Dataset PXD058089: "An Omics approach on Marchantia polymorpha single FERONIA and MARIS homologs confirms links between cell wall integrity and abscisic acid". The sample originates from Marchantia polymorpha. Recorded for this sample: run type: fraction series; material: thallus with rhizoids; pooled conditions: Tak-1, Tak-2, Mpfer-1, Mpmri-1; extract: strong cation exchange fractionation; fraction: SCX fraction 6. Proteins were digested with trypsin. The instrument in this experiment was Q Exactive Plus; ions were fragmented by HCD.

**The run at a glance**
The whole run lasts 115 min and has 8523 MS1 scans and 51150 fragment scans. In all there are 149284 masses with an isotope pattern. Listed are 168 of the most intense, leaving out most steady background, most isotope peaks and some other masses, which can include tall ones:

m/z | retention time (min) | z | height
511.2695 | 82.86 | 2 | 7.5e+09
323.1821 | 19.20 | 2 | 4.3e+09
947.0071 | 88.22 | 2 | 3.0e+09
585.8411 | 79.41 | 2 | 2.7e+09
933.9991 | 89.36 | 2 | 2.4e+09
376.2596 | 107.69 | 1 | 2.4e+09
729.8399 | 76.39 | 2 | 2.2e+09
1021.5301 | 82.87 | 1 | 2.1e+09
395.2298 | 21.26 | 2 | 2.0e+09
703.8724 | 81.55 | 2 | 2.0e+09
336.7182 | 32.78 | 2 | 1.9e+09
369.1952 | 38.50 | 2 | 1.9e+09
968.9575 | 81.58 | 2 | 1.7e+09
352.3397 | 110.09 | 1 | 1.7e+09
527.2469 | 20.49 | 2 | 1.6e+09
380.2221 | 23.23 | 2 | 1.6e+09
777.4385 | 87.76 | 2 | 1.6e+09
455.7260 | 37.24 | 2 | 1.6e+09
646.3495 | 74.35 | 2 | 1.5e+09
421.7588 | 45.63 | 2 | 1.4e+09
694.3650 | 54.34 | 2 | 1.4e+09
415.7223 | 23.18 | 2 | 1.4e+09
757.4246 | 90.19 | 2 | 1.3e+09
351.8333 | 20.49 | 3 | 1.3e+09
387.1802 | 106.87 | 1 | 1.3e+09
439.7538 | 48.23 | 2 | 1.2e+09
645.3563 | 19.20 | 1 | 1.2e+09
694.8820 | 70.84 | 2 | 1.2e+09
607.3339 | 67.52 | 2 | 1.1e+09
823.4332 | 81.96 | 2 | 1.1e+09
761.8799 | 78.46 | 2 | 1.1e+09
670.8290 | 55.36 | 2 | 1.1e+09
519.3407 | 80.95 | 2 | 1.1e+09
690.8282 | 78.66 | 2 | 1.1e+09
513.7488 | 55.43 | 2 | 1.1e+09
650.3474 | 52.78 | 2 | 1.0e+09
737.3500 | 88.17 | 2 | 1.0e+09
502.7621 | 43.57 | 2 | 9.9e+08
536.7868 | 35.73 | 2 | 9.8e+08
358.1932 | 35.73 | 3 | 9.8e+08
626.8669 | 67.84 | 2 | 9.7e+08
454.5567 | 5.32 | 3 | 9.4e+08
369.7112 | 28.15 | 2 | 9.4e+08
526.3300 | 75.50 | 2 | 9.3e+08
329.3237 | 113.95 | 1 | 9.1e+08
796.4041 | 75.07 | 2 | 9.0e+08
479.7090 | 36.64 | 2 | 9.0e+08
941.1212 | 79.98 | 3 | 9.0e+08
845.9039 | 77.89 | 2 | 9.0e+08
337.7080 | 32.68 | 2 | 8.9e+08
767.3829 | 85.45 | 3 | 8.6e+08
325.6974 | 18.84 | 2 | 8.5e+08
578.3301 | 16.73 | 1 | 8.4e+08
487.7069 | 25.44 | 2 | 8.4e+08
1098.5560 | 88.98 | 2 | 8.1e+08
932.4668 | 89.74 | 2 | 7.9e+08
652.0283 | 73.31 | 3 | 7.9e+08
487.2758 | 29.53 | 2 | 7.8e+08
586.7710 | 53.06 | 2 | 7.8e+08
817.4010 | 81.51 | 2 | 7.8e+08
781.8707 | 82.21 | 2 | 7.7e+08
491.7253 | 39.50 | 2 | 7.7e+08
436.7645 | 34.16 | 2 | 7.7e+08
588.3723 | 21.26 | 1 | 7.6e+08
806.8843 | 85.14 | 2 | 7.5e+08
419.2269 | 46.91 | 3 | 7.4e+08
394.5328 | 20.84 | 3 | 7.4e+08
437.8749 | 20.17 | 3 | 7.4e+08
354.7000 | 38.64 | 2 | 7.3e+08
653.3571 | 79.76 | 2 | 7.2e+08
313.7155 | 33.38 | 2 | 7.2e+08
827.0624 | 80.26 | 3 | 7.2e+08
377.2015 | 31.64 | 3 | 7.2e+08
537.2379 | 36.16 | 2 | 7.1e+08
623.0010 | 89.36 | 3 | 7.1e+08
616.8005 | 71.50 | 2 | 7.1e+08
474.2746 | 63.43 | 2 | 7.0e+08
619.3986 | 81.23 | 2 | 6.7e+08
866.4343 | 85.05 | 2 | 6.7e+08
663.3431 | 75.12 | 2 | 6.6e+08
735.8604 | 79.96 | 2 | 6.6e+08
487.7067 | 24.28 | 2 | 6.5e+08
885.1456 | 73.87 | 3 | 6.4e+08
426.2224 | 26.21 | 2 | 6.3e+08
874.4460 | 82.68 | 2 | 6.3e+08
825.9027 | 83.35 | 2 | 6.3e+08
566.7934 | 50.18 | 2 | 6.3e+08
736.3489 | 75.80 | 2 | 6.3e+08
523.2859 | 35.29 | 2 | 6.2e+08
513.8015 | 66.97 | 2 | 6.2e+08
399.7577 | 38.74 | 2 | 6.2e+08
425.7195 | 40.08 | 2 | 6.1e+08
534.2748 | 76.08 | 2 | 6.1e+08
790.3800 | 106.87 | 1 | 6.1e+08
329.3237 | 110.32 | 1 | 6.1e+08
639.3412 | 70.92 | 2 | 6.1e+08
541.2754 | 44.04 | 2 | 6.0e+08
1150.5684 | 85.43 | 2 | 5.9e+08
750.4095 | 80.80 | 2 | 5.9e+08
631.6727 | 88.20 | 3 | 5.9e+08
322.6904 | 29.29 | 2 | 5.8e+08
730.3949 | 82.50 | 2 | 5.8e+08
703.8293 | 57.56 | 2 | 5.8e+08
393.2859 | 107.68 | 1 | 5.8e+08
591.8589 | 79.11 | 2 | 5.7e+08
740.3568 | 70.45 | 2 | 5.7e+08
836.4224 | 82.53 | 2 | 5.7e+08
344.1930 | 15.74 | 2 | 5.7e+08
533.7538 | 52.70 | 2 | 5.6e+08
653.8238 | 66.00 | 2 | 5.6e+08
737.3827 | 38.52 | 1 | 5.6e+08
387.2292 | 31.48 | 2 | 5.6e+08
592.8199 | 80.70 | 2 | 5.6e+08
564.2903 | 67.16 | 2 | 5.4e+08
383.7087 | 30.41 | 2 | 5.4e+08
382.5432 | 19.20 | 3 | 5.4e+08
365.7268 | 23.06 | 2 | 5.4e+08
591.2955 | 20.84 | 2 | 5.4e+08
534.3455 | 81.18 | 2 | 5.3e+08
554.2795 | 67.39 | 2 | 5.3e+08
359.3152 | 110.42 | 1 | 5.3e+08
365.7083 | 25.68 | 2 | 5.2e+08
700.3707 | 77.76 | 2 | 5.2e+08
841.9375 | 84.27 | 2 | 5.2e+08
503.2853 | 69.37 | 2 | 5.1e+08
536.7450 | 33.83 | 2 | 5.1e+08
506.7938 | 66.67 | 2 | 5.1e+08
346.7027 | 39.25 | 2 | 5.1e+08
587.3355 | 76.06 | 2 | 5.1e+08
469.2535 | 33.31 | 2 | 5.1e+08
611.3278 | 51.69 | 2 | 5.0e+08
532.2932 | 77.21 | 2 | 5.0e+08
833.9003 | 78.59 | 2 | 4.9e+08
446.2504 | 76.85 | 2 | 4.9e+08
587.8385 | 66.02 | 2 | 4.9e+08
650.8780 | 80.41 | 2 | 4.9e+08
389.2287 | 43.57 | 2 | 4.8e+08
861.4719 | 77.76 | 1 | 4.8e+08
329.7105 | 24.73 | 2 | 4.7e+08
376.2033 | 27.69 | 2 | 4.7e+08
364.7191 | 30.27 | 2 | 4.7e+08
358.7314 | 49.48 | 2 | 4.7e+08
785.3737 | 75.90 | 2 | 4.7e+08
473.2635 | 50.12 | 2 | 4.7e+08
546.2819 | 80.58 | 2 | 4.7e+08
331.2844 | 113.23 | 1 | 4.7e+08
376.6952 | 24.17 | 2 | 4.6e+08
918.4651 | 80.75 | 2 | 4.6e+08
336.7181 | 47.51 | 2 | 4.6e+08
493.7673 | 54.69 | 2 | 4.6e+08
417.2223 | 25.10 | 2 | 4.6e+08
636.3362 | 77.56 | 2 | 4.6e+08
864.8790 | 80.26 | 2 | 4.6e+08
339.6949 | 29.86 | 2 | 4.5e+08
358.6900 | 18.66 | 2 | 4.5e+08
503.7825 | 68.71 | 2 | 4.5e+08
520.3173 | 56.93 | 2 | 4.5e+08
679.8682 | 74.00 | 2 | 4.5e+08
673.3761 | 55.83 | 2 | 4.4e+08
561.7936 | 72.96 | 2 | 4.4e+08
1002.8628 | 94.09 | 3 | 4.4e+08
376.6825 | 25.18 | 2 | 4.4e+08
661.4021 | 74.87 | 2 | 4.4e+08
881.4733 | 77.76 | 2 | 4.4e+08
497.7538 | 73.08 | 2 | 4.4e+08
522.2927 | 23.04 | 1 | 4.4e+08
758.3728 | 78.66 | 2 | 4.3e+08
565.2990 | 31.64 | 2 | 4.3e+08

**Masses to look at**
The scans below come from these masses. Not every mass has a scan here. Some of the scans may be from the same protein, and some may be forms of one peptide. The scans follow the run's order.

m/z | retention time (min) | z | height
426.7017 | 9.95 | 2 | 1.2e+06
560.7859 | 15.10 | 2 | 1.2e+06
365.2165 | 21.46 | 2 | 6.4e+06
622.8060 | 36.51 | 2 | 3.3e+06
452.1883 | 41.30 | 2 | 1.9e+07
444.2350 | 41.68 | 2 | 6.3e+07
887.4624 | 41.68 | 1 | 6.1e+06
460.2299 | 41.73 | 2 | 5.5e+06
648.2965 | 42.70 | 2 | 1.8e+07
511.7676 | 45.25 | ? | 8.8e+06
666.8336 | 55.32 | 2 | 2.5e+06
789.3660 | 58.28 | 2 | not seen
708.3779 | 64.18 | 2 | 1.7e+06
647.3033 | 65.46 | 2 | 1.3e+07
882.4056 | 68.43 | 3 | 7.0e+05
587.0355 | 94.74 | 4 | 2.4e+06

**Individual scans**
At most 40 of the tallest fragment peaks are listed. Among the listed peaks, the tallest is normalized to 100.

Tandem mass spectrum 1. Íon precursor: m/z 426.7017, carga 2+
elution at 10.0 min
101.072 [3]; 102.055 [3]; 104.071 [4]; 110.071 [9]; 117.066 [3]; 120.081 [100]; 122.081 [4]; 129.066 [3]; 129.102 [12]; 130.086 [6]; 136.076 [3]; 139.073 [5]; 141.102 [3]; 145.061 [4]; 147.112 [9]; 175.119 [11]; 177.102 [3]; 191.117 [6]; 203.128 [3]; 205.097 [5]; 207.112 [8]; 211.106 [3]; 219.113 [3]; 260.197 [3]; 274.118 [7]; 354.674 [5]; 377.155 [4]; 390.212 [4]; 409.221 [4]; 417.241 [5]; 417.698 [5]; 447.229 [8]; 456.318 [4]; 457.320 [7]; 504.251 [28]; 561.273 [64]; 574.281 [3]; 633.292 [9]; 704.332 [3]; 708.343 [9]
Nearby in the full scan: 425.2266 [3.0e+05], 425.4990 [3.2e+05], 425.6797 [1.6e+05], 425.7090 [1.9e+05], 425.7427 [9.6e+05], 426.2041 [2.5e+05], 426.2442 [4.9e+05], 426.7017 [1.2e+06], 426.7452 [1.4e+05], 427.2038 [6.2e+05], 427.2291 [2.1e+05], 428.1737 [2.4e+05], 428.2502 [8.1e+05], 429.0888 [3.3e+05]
Explained peaks: 175.12 (y1+) | 390.21 (y4+) | 447.23 (y5+) | 504.25 (y6+) | 561.27 (y7+) | 708.34 (y8+) | 354.67 (y8++) | 145.06 (b2+) | 274.12 (b3-H2O+) | 117.07 (a2+) | 417.70 (parent-H2O++) | 101.07 (int. GA-CO) | 129.07 (int. GA) | 177.10 (int. FG-CO) | 205.10 (int. FG) | 120.08 (Imm-F)
Putative IDs:
* GSFGGGGASR [confident, 99%]
From: 2'-phosphotransferase (AXG93_1112s1370, A0A176WAP8)

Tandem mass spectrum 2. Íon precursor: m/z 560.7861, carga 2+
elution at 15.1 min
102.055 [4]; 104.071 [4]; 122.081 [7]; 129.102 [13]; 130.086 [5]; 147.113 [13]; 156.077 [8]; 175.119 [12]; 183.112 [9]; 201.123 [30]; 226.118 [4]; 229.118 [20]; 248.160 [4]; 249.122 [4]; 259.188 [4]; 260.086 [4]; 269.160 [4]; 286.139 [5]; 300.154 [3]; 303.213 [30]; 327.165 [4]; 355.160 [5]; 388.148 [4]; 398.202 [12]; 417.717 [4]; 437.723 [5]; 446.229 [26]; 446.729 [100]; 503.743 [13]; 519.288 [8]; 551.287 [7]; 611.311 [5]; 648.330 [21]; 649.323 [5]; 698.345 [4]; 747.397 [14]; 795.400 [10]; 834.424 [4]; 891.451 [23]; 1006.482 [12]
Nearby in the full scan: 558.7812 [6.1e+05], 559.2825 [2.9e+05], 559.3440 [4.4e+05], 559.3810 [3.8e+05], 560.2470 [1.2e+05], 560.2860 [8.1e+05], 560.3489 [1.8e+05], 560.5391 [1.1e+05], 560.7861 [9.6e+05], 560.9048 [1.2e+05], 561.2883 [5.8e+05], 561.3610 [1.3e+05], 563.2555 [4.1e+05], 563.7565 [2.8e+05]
Explained peaks: 175.12 (y1+) | 303.21 (y2+) | 519.29 (y4+) | 648.33 (y5+) | 747.40 (y6+) | 834.42 (y7+) | 417.72 (y7++) | 891.45 (y8+) | 446.23 (y8++) | 1006.48 (y9+) | 503.74 (y9++) | 229.12 (b2+) | 286.14 (b3+) | 355.16 (b4-H2O+) | 201.12 (a2+) | 260.09 (int. DGS) | 102.06 (Imm-E) | 446.73 (y8++ isotope)
Putative IDs:
* LDGSVETDKR via the M+1 peak [confident, 99%]
From: TATA-binding protein-associated factor BTAF1 (Mp_6g18490, A0AAF6BTF4)

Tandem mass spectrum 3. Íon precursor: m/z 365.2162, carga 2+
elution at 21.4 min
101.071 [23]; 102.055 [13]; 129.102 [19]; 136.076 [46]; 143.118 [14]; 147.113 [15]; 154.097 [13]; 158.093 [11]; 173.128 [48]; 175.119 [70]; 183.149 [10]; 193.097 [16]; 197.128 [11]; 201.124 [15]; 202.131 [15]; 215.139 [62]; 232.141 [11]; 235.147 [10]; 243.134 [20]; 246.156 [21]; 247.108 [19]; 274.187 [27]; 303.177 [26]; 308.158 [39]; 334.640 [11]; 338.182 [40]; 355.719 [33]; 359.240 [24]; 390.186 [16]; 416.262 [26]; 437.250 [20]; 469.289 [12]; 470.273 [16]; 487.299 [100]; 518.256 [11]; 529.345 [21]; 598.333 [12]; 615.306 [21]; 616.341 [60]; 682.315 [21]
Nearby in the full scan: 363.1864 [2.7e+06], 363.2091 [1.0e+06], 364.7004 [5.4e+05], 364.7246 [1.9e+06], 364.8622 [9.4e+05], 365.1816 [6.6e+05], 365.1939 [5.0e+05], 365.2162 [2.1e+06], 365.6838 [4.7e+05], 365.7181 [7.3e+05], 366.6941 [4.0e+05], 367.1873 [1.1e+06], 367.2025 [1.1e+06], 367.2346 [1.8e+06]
Explained peaks: 175.12 (y1+) | 246.16 (y2+) | 359.24 (y3+) | 487.30 (y5+) | 616.34 (y6+) | 243.13 (b2+) | 158.09 (y1-NH3+) | 470.27 (y5-NH3+) | 598.33 (y6-H2O+) | 215.14 (a2+) | 102.06 (Imm-E)
Putative IDs:
* IEGAIAR [fairly confident, 85%]
From: TATA-binding protein-associated factor BTAF1 (Mp_6g18490, A0AAF6BTF4)

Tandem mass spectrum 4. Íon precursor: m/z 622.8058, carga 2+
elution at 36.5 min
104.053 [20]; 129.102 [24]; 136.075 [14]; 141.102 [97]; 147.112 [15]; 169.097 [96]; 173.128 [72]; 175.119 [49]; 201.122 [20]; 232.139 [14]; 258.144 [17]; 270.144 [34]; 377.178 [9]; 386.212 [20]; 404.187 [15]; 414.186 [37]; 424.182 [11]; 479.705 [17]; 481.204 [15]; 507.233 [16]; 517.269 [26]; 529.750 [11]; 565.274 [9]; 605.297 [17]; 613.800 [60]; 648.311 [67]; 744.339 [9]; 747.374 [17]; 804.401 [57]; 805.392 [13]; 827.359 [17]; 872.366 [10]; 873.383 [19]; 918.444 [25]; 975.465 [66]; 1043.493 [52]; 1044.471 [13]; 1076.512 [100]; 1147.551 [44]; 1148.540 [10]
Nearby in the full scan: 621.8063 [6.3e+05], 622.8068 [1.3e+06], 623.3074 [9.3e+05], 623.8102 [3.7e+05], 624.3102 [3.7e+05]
Explained peaks: 175.12 (y1+) | 404.19 (y3+) | 517.27 (y4+) | 648.31 (y5+) | 747.37 (y6+) | 804.40 (y7+) | 918.44 (y8+) | 975.47 (y9+) | 1076.51 (y10+) | 1147.55 (y11+) | 169.10 (b2+) | 270.14 (b3+) | 529.75 (y10-H2O++) | 565.27 (y11-H2O++) | 424.18 (b5-NH3+) | 481.20 (b6-NH3+) | 141.10 (a2+) | 613.80 (parent-H2O++) | 104.05 (Imm-M)
Putative IDs:
* PATGNGVMLNDR [confident, 99%]
From: S-(hydroxymethyl)glutathione dehydrogenase (AXG93_4368s1370, A0A176VY34)

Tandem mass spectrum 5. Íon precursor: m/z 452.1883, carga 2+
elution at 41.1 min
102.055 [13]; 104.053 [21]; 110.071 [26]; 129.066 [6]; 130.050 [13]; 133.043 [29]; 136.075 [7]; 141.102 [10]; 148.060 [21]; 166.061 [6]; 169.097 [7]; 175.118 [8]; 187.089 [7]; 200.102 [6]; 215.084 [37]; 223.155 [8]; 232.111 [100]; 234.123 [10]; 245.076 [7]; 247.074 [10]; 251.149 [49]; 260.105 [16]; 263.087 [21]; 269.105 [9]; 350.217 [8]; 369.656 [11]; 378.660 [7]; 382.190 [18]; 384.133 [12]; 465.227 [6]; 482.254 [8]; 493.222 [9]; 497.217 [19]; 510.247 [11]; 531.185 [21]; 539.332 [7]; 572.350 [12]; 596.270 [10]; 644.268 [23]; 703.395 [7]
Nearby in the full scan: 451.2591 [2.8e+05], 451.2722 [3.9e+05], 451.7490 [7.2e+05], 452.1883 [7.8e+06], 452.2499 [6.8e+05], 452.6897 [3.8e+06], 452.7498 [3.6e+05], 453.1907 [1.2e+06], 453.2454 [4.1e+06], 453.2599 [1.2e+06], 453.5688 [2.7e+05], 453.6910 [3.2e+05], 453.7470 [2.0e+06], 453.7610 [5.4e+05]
Explained peaks: 148.06 (y1+) | 263.09 (y2+) | 531.19 (y4+) | 644.27 (y5+) | 260.11 (b2+) | 510.25 (b4+) | 378.66 (b6++) | 130.05 (y1-H2O+) | 245.08 (y2-H2O+) | 369.66 (b6-H2O++) | 133.04 (a1+) | 232.11 (a2+) | 482.25 (a4+) | 223.16 (int. LH-CO) | 247.07 (int. MD) | 251.15 (int. LH) | 269.11 (int. HM) | 350.22 (int. VLH) | 382.19 (int. LHM) | 384.13 (int. HMD) | 497.22 (int. LHMD) | 102.06 (Imm-E) | 104.05 (Imm-M) | 110.07 (Imm-H)
Putative IDs:
* C[+57.0215]VLHMDE [confident, 99%]
From: S-(hydroxymethyl)glutathione dehydrogenase (AXG93_4368s1370, A0A176VY34)

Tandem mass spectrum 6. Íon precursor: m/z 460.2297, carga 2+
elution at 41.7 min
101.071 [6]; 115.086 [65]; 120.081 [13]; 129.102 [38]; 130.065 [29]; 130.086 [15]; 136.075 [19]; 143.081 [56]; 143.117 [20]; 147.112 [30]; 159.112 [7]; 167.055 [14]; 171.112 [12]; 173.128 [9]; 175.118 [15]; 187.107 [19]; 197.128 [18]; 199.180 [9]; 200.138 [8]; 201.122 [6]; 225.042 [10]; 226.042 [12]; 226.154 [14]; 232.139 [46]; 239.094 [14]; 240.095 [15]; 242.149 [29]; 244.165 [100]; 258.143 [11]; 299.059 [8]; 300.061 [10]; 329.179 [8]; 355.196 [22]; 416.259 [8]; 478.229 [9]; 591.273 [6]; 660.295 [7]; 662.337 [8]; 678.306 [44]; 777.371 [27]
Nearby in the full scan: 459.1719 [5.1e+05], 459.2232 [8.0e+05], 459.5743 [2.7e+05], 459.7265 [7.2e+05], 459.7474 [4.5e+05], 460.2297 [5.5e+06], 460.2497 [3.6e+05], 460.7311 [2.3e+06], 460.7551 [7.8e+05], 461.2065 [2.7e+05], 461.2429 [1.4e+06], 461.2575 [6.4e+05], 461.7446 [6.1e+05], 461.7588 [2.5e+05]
Explained peaks: 147.11 (y1+) | 244.17 (y2+) | 591.27 (y4+) | 678.31 (y5+) | 777.37 (y6+) | 143.08 (b2+) | 242.15 (b3+) | 329.18 (b4+) | 129.10 (y1-H2O+) | 130.09 (y1-NH3+) | 226.15 (y2-H2O+) | 355.20 (y3-H2O+) | 660.30 (y5-H2O+) | 115.09 (a2+) | 143.12 (int. AV-CO) | 159.11 (int. VS-CO) | 171.11 (int. AV) | 187.11 (int. VS) | 258.14 (int. AVS)
Putative IDs:
* AAVSW[+31.9898]EPK [fairly confident, 90%]
From: S-(hydroxymethyl)glutathione dehydrogenase (AXG93_4368s1370, A0A176VY34)

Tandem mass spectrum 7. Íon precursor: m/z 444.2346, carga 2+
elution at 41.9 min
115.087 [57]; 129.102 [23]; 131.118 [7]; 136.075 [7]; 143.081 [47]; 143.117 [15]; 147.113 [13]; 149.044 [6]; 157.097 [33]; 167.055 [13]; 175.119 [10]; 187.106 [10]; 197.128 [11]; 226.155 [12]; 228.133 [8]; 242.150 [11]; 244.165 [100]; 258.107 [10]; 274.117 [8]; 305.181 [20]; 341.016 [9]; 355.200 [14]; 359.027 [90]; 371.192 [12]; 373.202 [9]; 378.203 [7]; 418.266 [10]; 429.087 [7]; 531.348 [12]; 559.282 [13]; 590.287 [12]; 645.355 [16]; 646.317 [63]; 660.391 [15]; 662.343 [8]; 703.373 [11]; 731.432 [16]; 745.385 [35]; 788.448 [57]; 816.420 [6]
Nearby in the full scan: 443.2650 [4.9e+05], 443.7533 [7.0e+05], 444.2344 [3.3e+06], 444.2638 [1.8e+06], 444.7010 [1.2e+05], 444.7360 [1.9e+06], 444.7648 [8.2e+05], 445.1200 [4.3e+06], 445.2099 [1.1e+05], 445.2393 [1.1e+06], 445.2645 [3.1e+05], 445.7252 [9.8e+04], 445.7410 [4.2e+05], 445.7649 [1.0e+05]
Relative to scan 6, the neutral mass is about 31.99 Da lighter. Recurring here: that scan's b2+, b3+, y1+ and y2+. Moved by the same mass: that scan's y4+ to 559.28, y5+ to 646.32, y6+ to 745.39.
Explained peaks: 147.11 (y1+) | 244.17 (y2+) | 373.20 (y3+) | 559.28 (y4+) | 646.32 (y5+) | 745.39 (y6+) | 816.42 (y7+) | 143.08 (b2+) | 242.15 (b3+) | 129.10 (y1-H2O+) | 226.16 (y2-H2O+) | 355.20 (y3-H2O+) | 115.09 (a2+) | 187.11 (int. VS) | 274.12 (int. SW)
Putative IDs:
* AAVSWEPK [confident, 99%]
From: S-(hydroxymethyl)glutathione dehydrogenase (AXG93_4368s1370, A0A176VY34)
Probable second peptide in the scan: VGAELISAK, charge 2, m/z 444.26; its peaks: 157.10 (b2+) | 228.13 (b3+) | 305.18 (y3+) | 418.27 (y4+) | 531.35 (y5+) | 660.39 (y6+) | 731.43 (y7+) | 788.45 (y8+)

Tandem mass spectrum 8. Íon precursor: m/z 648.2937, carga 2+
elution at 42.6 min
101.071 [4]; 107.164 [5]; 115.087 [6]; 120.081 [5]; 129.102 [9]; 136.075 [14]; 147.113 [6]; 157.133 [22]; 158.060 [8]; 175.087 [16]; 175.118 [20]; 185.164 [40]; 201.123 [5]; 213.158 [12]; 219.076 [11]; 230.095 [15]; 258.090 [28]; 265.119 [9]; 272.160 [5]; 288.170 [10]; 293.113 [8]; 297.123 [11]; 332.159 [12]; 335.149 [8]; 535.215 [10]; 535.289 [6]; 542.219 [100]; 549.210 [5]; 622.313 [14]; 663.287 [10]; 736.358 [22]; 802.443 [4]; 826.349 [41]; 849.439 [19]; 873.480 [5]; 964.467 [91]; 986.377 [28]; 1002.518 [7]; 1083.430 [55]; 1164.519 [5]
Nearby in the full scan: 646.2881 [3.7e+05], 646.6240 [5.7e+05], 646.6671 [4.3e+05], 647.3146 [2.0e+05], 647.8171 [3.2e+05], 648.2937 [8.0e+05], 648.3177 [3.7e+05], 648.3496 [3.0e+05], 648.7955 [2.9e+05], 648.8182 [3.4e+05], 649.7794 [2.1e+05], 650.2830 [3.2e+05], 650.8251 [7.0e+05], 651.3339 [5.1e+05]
Explained peaks: 175.12 (y1+) | 335.15 (y2+) | 663.29 (y5+) | 826.35 (y6+) | 986.38 (y7+) | 1083.43 (y8+) | 542.22 (y8++) | 213.16 (b2+) | 185.16 (a2+) | 230.10 (int. PC[+57.0215]-CO) | 258.09 (int. PC[+57.0215]) | 549.21 (int. PC[+57.0215]YQ) | 101.07 (Imm-Q) | 136.08 (Imm-Y)
Putative IDs:
* VIPC[+57.0215]YQAEC[+57.0215]R [fairly confident, 90%]
From: S-(hydroxymethyl)glutathione dehydrogenase (AXG93_4368s1370, A0A176VY34)

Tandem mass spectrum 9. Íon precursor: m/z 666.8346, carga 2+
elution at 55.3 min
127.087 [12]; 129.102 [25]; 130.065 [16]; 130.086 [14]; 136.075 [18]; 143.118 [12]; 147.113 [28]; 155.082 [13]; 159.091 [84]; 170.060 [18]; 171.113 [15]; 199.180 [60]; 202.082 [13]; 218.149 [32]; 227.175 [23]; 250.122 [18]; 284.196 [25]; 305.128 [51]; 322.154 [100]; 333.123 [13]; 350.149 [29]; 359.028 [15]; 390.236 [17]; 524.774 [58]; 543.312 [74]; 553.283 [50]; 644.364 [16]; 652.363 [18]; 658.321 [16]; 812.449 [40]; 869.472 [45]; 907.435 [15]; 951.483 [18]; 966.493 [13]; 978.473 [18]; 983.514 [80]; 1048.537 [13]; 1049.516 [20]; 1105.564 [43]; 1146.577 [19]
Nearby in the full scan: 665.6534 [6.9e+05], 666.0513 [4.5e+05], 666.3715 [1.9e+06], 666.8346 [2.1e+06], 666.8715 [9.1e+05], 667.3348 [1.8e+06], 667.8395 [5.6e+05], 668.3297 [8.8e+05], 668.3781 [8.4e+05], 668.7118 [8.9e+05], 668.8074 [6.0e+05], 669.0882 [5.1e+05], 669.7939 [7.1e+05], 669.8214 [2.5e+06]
Explained peaks: 147.11 (y1+) | 218.15 (y2+) | 543.31 (y5+) | 644.36 (y6+) | 812.45 (y8+) | 869.47 (y9+) | 983.51 (y10+) | 1146.58 (y11+) | 350.15 (b2+) | 129.10 (y1-H2O+) | 130.09 (y1-NH3+) | 966.49 (y10-NH3+) | 322.15 (a2+) | 658.32 (parent-NH3++) | 127.09 (int. GP-CO) | 155.08 (int. GP) | 136.08 (Imm-Y) | 159.09 (Imm-W)
Putative IDs:
* WYNGPATPVEAK [confident, 99%]
From: Mitochondrial pyruvate carrier (AXG93_1862s1380, A0A176W7X4)
Probable second peptide in the scan: ILGPGNQYVTAAK, charge 2, m/z 666.37; its peaks: 227.18 (b2+) | 284.20 (b3+) | 390.24 (y4+) | 652.36 (y6+) | 951.48 (y9+) | 1048.54 (y10+) | 1105.56 (y11+)

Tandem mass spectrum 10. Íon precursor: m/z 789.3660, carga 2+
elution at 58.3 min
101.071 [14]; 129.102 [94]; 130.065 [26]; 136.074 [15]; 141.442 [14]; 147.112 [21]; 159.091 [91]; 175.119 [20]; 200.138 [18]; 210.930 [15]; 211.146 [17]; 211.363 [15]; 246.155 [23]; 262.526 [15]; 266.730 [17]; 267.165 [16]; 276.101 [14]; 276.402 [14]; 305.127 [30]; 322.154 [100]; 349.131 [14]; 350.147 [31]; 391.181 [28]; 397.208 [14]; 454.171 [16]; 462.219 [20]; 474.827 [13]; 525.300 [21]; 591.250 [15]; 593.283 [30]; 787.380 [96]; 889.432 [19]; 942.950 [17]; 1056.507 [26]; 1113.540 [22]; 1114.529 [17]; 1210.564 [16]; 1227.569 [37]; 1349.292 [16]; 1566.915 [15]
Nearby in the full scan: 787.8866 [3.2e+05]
Explained peaks: 391.18 (y3+) | 462.22 (y4+) | 787.38 (y7+) | 1056.51 (y10+) | 1113.54 (y11+) | 1227.57 (y12+) | 350.15 (b2+) | 1210.56 (y12-NH3+) | 322.15 (a2+) | 200.14 (int. AK) | 397.21 (int. PVEA) | 525.30 (int. PVEAK) | 136.07 (Imm-Y) | 159.09 (Imm-W)
Putative IDs:
* WYNGPATPVEAKDE via the M+1 peak [fairly confident, 85%]
From: Mitochondrial pyruvate carrier (AXG93_1862s1380, A0A176W7X4)

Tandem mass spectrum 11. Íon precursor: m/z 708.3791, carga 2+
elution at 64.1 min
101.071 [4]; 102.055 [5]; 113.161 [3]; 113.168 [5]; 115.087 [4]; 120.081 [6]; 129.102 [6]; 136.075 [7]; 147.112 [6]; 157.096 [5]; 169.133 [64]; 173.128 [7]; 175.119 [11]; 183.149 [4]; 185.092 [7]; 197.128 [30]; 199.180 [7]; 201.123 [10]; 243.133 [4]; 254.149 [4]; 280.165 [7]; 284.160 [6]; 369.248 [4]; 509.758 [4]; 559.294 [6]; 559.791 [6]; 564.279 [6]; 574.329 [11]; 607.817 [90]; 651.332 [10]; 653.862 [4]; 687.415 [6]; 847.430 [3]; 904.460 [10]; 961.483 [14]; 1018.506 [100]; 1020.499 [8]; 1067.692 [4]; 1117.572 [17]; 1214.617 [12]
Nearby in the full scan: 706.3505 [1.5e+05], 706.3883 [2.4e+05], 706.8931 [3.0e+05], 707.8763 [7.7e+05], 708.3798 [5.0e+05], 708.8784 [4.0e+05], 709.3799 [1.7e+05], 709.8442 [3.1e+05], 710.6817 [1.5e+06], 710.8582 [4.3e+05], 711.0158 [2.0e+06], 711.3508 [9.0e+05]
Explained peaks: 175.12 (y1+) | 574.33 (y5+) | 687.42 (y6+) | 904.46 (y8+) | 961.48 (y9+) | 1018.51 (y10+) | 509.76 (y10++) | 1117.57 (y11+) | 559.29 (y11++) | 1214.62 (y12+) | 607.82 (y12++) | 651.33 (y13++) | 201.12 (b2+) | 280.17 (b3-H2O+) | 173.13 (a2+) | 129.10 (int. VG-CO) | 157.10 (int. VG) | 169.13 (int. PV-CO) | 185.09 (int. SP) | 197.13 (int. PV) | 254.15 (int. PVG) | 284.16 (int. SPV) | 559.79 (y11++ isotope)
Putative IDs:
* ISPVGGGC[+57.0215]INTALR via the M+1 peak [confident, 99%]
From: Protein-ribulosamine 3-kinase, chloroplastic (Mp_4g12660, A0AAF6B992)

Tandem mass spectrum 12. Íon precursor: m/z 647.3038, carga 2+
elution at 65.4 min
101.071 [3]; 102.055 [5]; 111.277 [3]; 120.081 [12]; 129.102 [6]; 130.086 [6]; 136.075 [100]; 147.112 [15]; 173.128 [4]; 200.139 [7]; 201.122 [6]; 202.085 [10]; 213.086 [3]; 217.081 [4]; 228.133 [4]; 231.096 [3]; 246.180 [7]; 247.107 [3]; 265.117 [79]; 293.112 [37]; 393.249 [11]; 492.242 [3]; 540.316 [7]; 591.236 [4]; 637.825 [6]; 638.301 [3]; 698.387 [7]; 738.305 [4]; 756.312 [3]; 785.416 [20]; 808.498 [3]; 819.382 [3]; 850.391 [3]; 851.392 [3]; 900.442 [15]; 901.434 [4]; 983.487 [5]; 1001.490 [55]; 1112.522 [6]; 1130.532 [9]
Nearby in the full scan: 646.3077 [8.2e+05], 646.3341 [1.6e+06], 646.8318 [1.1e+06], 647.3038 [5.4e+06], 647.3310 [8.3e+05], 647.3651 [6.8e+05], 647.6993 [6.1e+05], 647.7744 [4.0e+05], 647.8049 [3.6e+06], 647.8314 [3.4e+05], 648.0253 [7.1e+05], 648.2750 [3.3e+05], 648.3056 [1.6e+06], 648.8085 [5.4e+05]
Explained peaks: 147.11 (y1+) | 246.18 (y2+) | 393.25 (y3+) | 540.32 (y4+) | 698.39 (y6+) | 785.42 (y7+) | 900.44 (y8+) | 1001.49 (y9+) | 1130.53 (y10+) | 293.11 (b2+) | 129.10 (y1-H2O+) | 130.09 (y1-NH3+) | 983.49 (y9-H2O+) | 492.24 (y9-H2O++) | 1112.52 (y10-H2O+) | 265.12 (a2+) | 638.30 (parent-H2O++) | 213.09 (int. ET-H2O) | 217.08 (int. TD) | 231.10 (int. ET) | 102.06 (Imm-E) | 120.08 (Imm-F) | 136.08 (Imm-Y)
Putative IDs:
* YETDSGTFFVK [confident, 99%]
From: Protein-ribulosamine 3-kinase, chloroplastic (Mp_4g12660, A0AAF6B992)

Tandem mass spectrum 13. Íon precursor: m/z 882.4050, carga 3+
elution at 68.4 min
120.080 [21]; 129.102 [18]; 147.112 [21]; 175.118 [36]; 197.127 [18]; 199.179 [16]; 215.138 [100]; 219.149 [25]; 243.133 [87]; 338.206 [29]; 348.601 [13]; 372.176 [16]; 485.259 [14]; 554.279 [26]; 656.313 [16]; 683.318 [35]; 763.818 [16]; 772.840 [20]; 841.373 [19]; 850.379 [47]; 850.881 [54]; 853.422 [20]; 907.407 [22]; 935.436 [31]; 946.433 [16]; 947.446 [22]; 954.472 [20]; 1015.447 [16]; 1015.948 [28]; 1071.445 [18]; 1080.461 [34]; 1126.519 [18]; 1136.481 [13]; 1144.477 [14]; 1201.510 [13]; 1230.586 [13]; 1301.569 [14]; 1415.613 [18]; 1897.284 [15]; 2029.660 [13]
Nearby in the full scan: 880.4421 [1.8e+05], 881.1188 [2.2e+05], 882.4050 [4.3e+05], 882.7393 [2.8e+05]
Explained peaks: 175.12 (y1+) | 554.28 (y5+) | 683.32 (y6+) | 853.42 (y8+) | 954.47 (y9+) | 1126.52 (y11+) | 1415.61 (y14+) | 850.38 (y17++) | 935.44 (y19++) | 1015.45 (y20++) | 243.13 (b2+) | 485.26 (b4+) | 763.82 (y15-NH3++) | 841.37 (y17-H2O++) | 1071.45 (y21-NH3++) | 338.21 (b3-H2O+) | 215.14 (a2+) | 372.18 (int. LEE) | 850.88 (y17++ isotope) | 1015.95 (y20++ isotope)
Putative IDs:
* EILEEC[+57.0215]GIGVQDSSGDTGIEGGQHR via the M+2 peak [confident, 99%]
From: TATA-binding protein-associated factor BTAF1 (Mp_6g18490, A0AAF6BTF4)

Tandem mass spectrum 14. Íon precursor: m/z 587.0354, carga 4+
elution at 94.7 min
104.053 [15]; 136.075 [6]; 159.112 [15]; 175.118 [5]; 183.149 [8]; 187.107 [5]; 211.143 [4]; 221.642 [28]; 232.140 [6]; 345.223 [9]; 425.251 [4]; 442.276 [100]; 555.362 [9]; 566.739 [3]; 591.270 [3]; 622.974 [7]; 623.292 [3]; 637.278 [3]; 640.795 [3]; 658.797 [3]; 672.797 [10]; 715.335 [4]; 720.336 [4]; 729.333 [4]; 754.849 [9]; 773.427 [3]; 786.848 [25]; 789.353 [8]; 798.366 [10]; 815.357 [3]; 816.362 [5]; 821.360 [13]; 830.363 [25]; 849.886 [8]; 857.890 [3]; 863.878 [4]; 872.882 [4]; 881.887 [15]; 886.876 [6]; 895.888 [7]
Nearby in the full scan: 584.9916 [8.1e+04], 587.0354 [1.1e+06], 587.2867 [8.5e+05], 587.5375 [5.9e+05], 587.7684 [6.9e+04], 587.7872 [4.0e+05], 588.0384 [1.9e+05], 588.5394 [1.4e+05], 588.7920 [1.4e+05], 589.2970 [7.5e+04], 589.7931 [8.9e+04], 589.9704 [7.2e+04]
Explained peaks: none made
Putative IDs: not identified

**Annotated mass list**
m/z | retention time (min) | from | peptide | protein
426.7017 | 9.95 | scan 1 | GSFGGGGASR | 2'-phosphotransferase (A0A176WAP8)
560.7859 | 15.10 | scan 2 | LDGSVETDKR via the M+1 peak | TATA-binding protein-associated factor BTAF1 (A0AAF6BTF4)
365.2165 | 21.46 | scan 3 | IEGAIAR | TATA-binding protein-associated factor BTAF1 (A0AAF6BTF4)
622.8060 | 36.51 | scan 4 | PATGNGVMLNDR | S-(hydroxymethyl)glutathione dehydrogenase (A0A176VY34)
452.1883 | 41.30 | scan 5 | C[+57.0215]VLHMDE | S-(hydroxymethyl)glutathione dehydrogenase (A0A176VY34)
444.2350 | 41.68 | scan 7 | AAVSWEPK | S-(hydroxymethyl)glutathione dehydrogenase (A0A176VY34)
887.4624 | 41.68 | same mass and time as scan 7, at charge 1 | AAVSWEPK | S-(hydroxymethyl)glutathione dehydrogenase (A0A176VY34)
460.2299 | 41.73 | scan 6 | AAVSW[+31.9898]EPK | S-(hydroxymethyl)glutathione dehydrogenase (A0A176VY34)
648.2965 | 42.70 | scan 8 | VIPC[+57.0215]YQAEC[+57.0215]R | S-(hydroxymethyl)glutathione dehydrogenase (A0A176VY34)
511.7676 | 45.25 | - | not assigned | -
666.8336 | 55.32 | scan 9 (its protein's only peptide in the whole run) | WYNGPATPVEAK | Mitochondrial pyruvate carrier (A0A176W7X4) (rests on one peptide)
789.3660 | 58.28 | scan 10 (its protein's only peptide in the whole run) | WYNGPATPVEAKDE via the M+1 peak | Mitochondrial pyruvate carrier (A0A176W7X4) (rests on one peptide)
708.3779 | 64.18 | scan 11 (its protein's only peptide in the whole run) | ISPVGGGC[+57.0215]INTALR via the M+1 peak | Protein-ribulosamine 3-kinase, chloroplastic (A0AAF6B992) (rests on one peptide)
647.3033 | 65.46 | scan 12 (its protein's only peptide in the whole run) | YETDSGTFFVK | Protein-ribulosamine 3-kinase, chloroplastic (A0AAF6B992) (rests on one peptide)
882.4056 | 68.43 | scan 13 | EILEEC[+57.0215]GIGVQDSSGDTGIEGGQHR via the M+2 peak | TATA-binding protein-associated factor BTAF1 (A0AAF6BTF4)
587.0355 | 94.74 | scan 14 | not assigned | -

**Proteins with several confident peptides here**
- Scans 2, 3 and 13: 3 peptides of TATA-binding protein-associated factor BTAF1 (Mp_6g18490, A0AAF6BTF4). These scans cover residues 1236-1242, 1851-1875 and 1906-1915 of its 2094 residues.
- Scans 4, 5, 6, 7 and 8: 4 peptides of S-(hydroxymethyl)glutathione dehydrogenase (AXG93_4368s1370, A0A176VY34). These scans cover residues 13-20, 92-101, 119-130 and 381-387 of its 387 residues.
- Scans 9 and 10: 2 peptides of Mitochondrial pyruvate carrier (AXG93_1862s1380, A0A176W7X4). These scans cover residues 90-103 of its 103 residues.
- Scans 11 and 12: 2 peptides of Protein-ribulosamine 3-kinase, chloroplastic (Mp_4g12660, A0AAF6B992). These scans cover residues 63-87 of its 334 residues.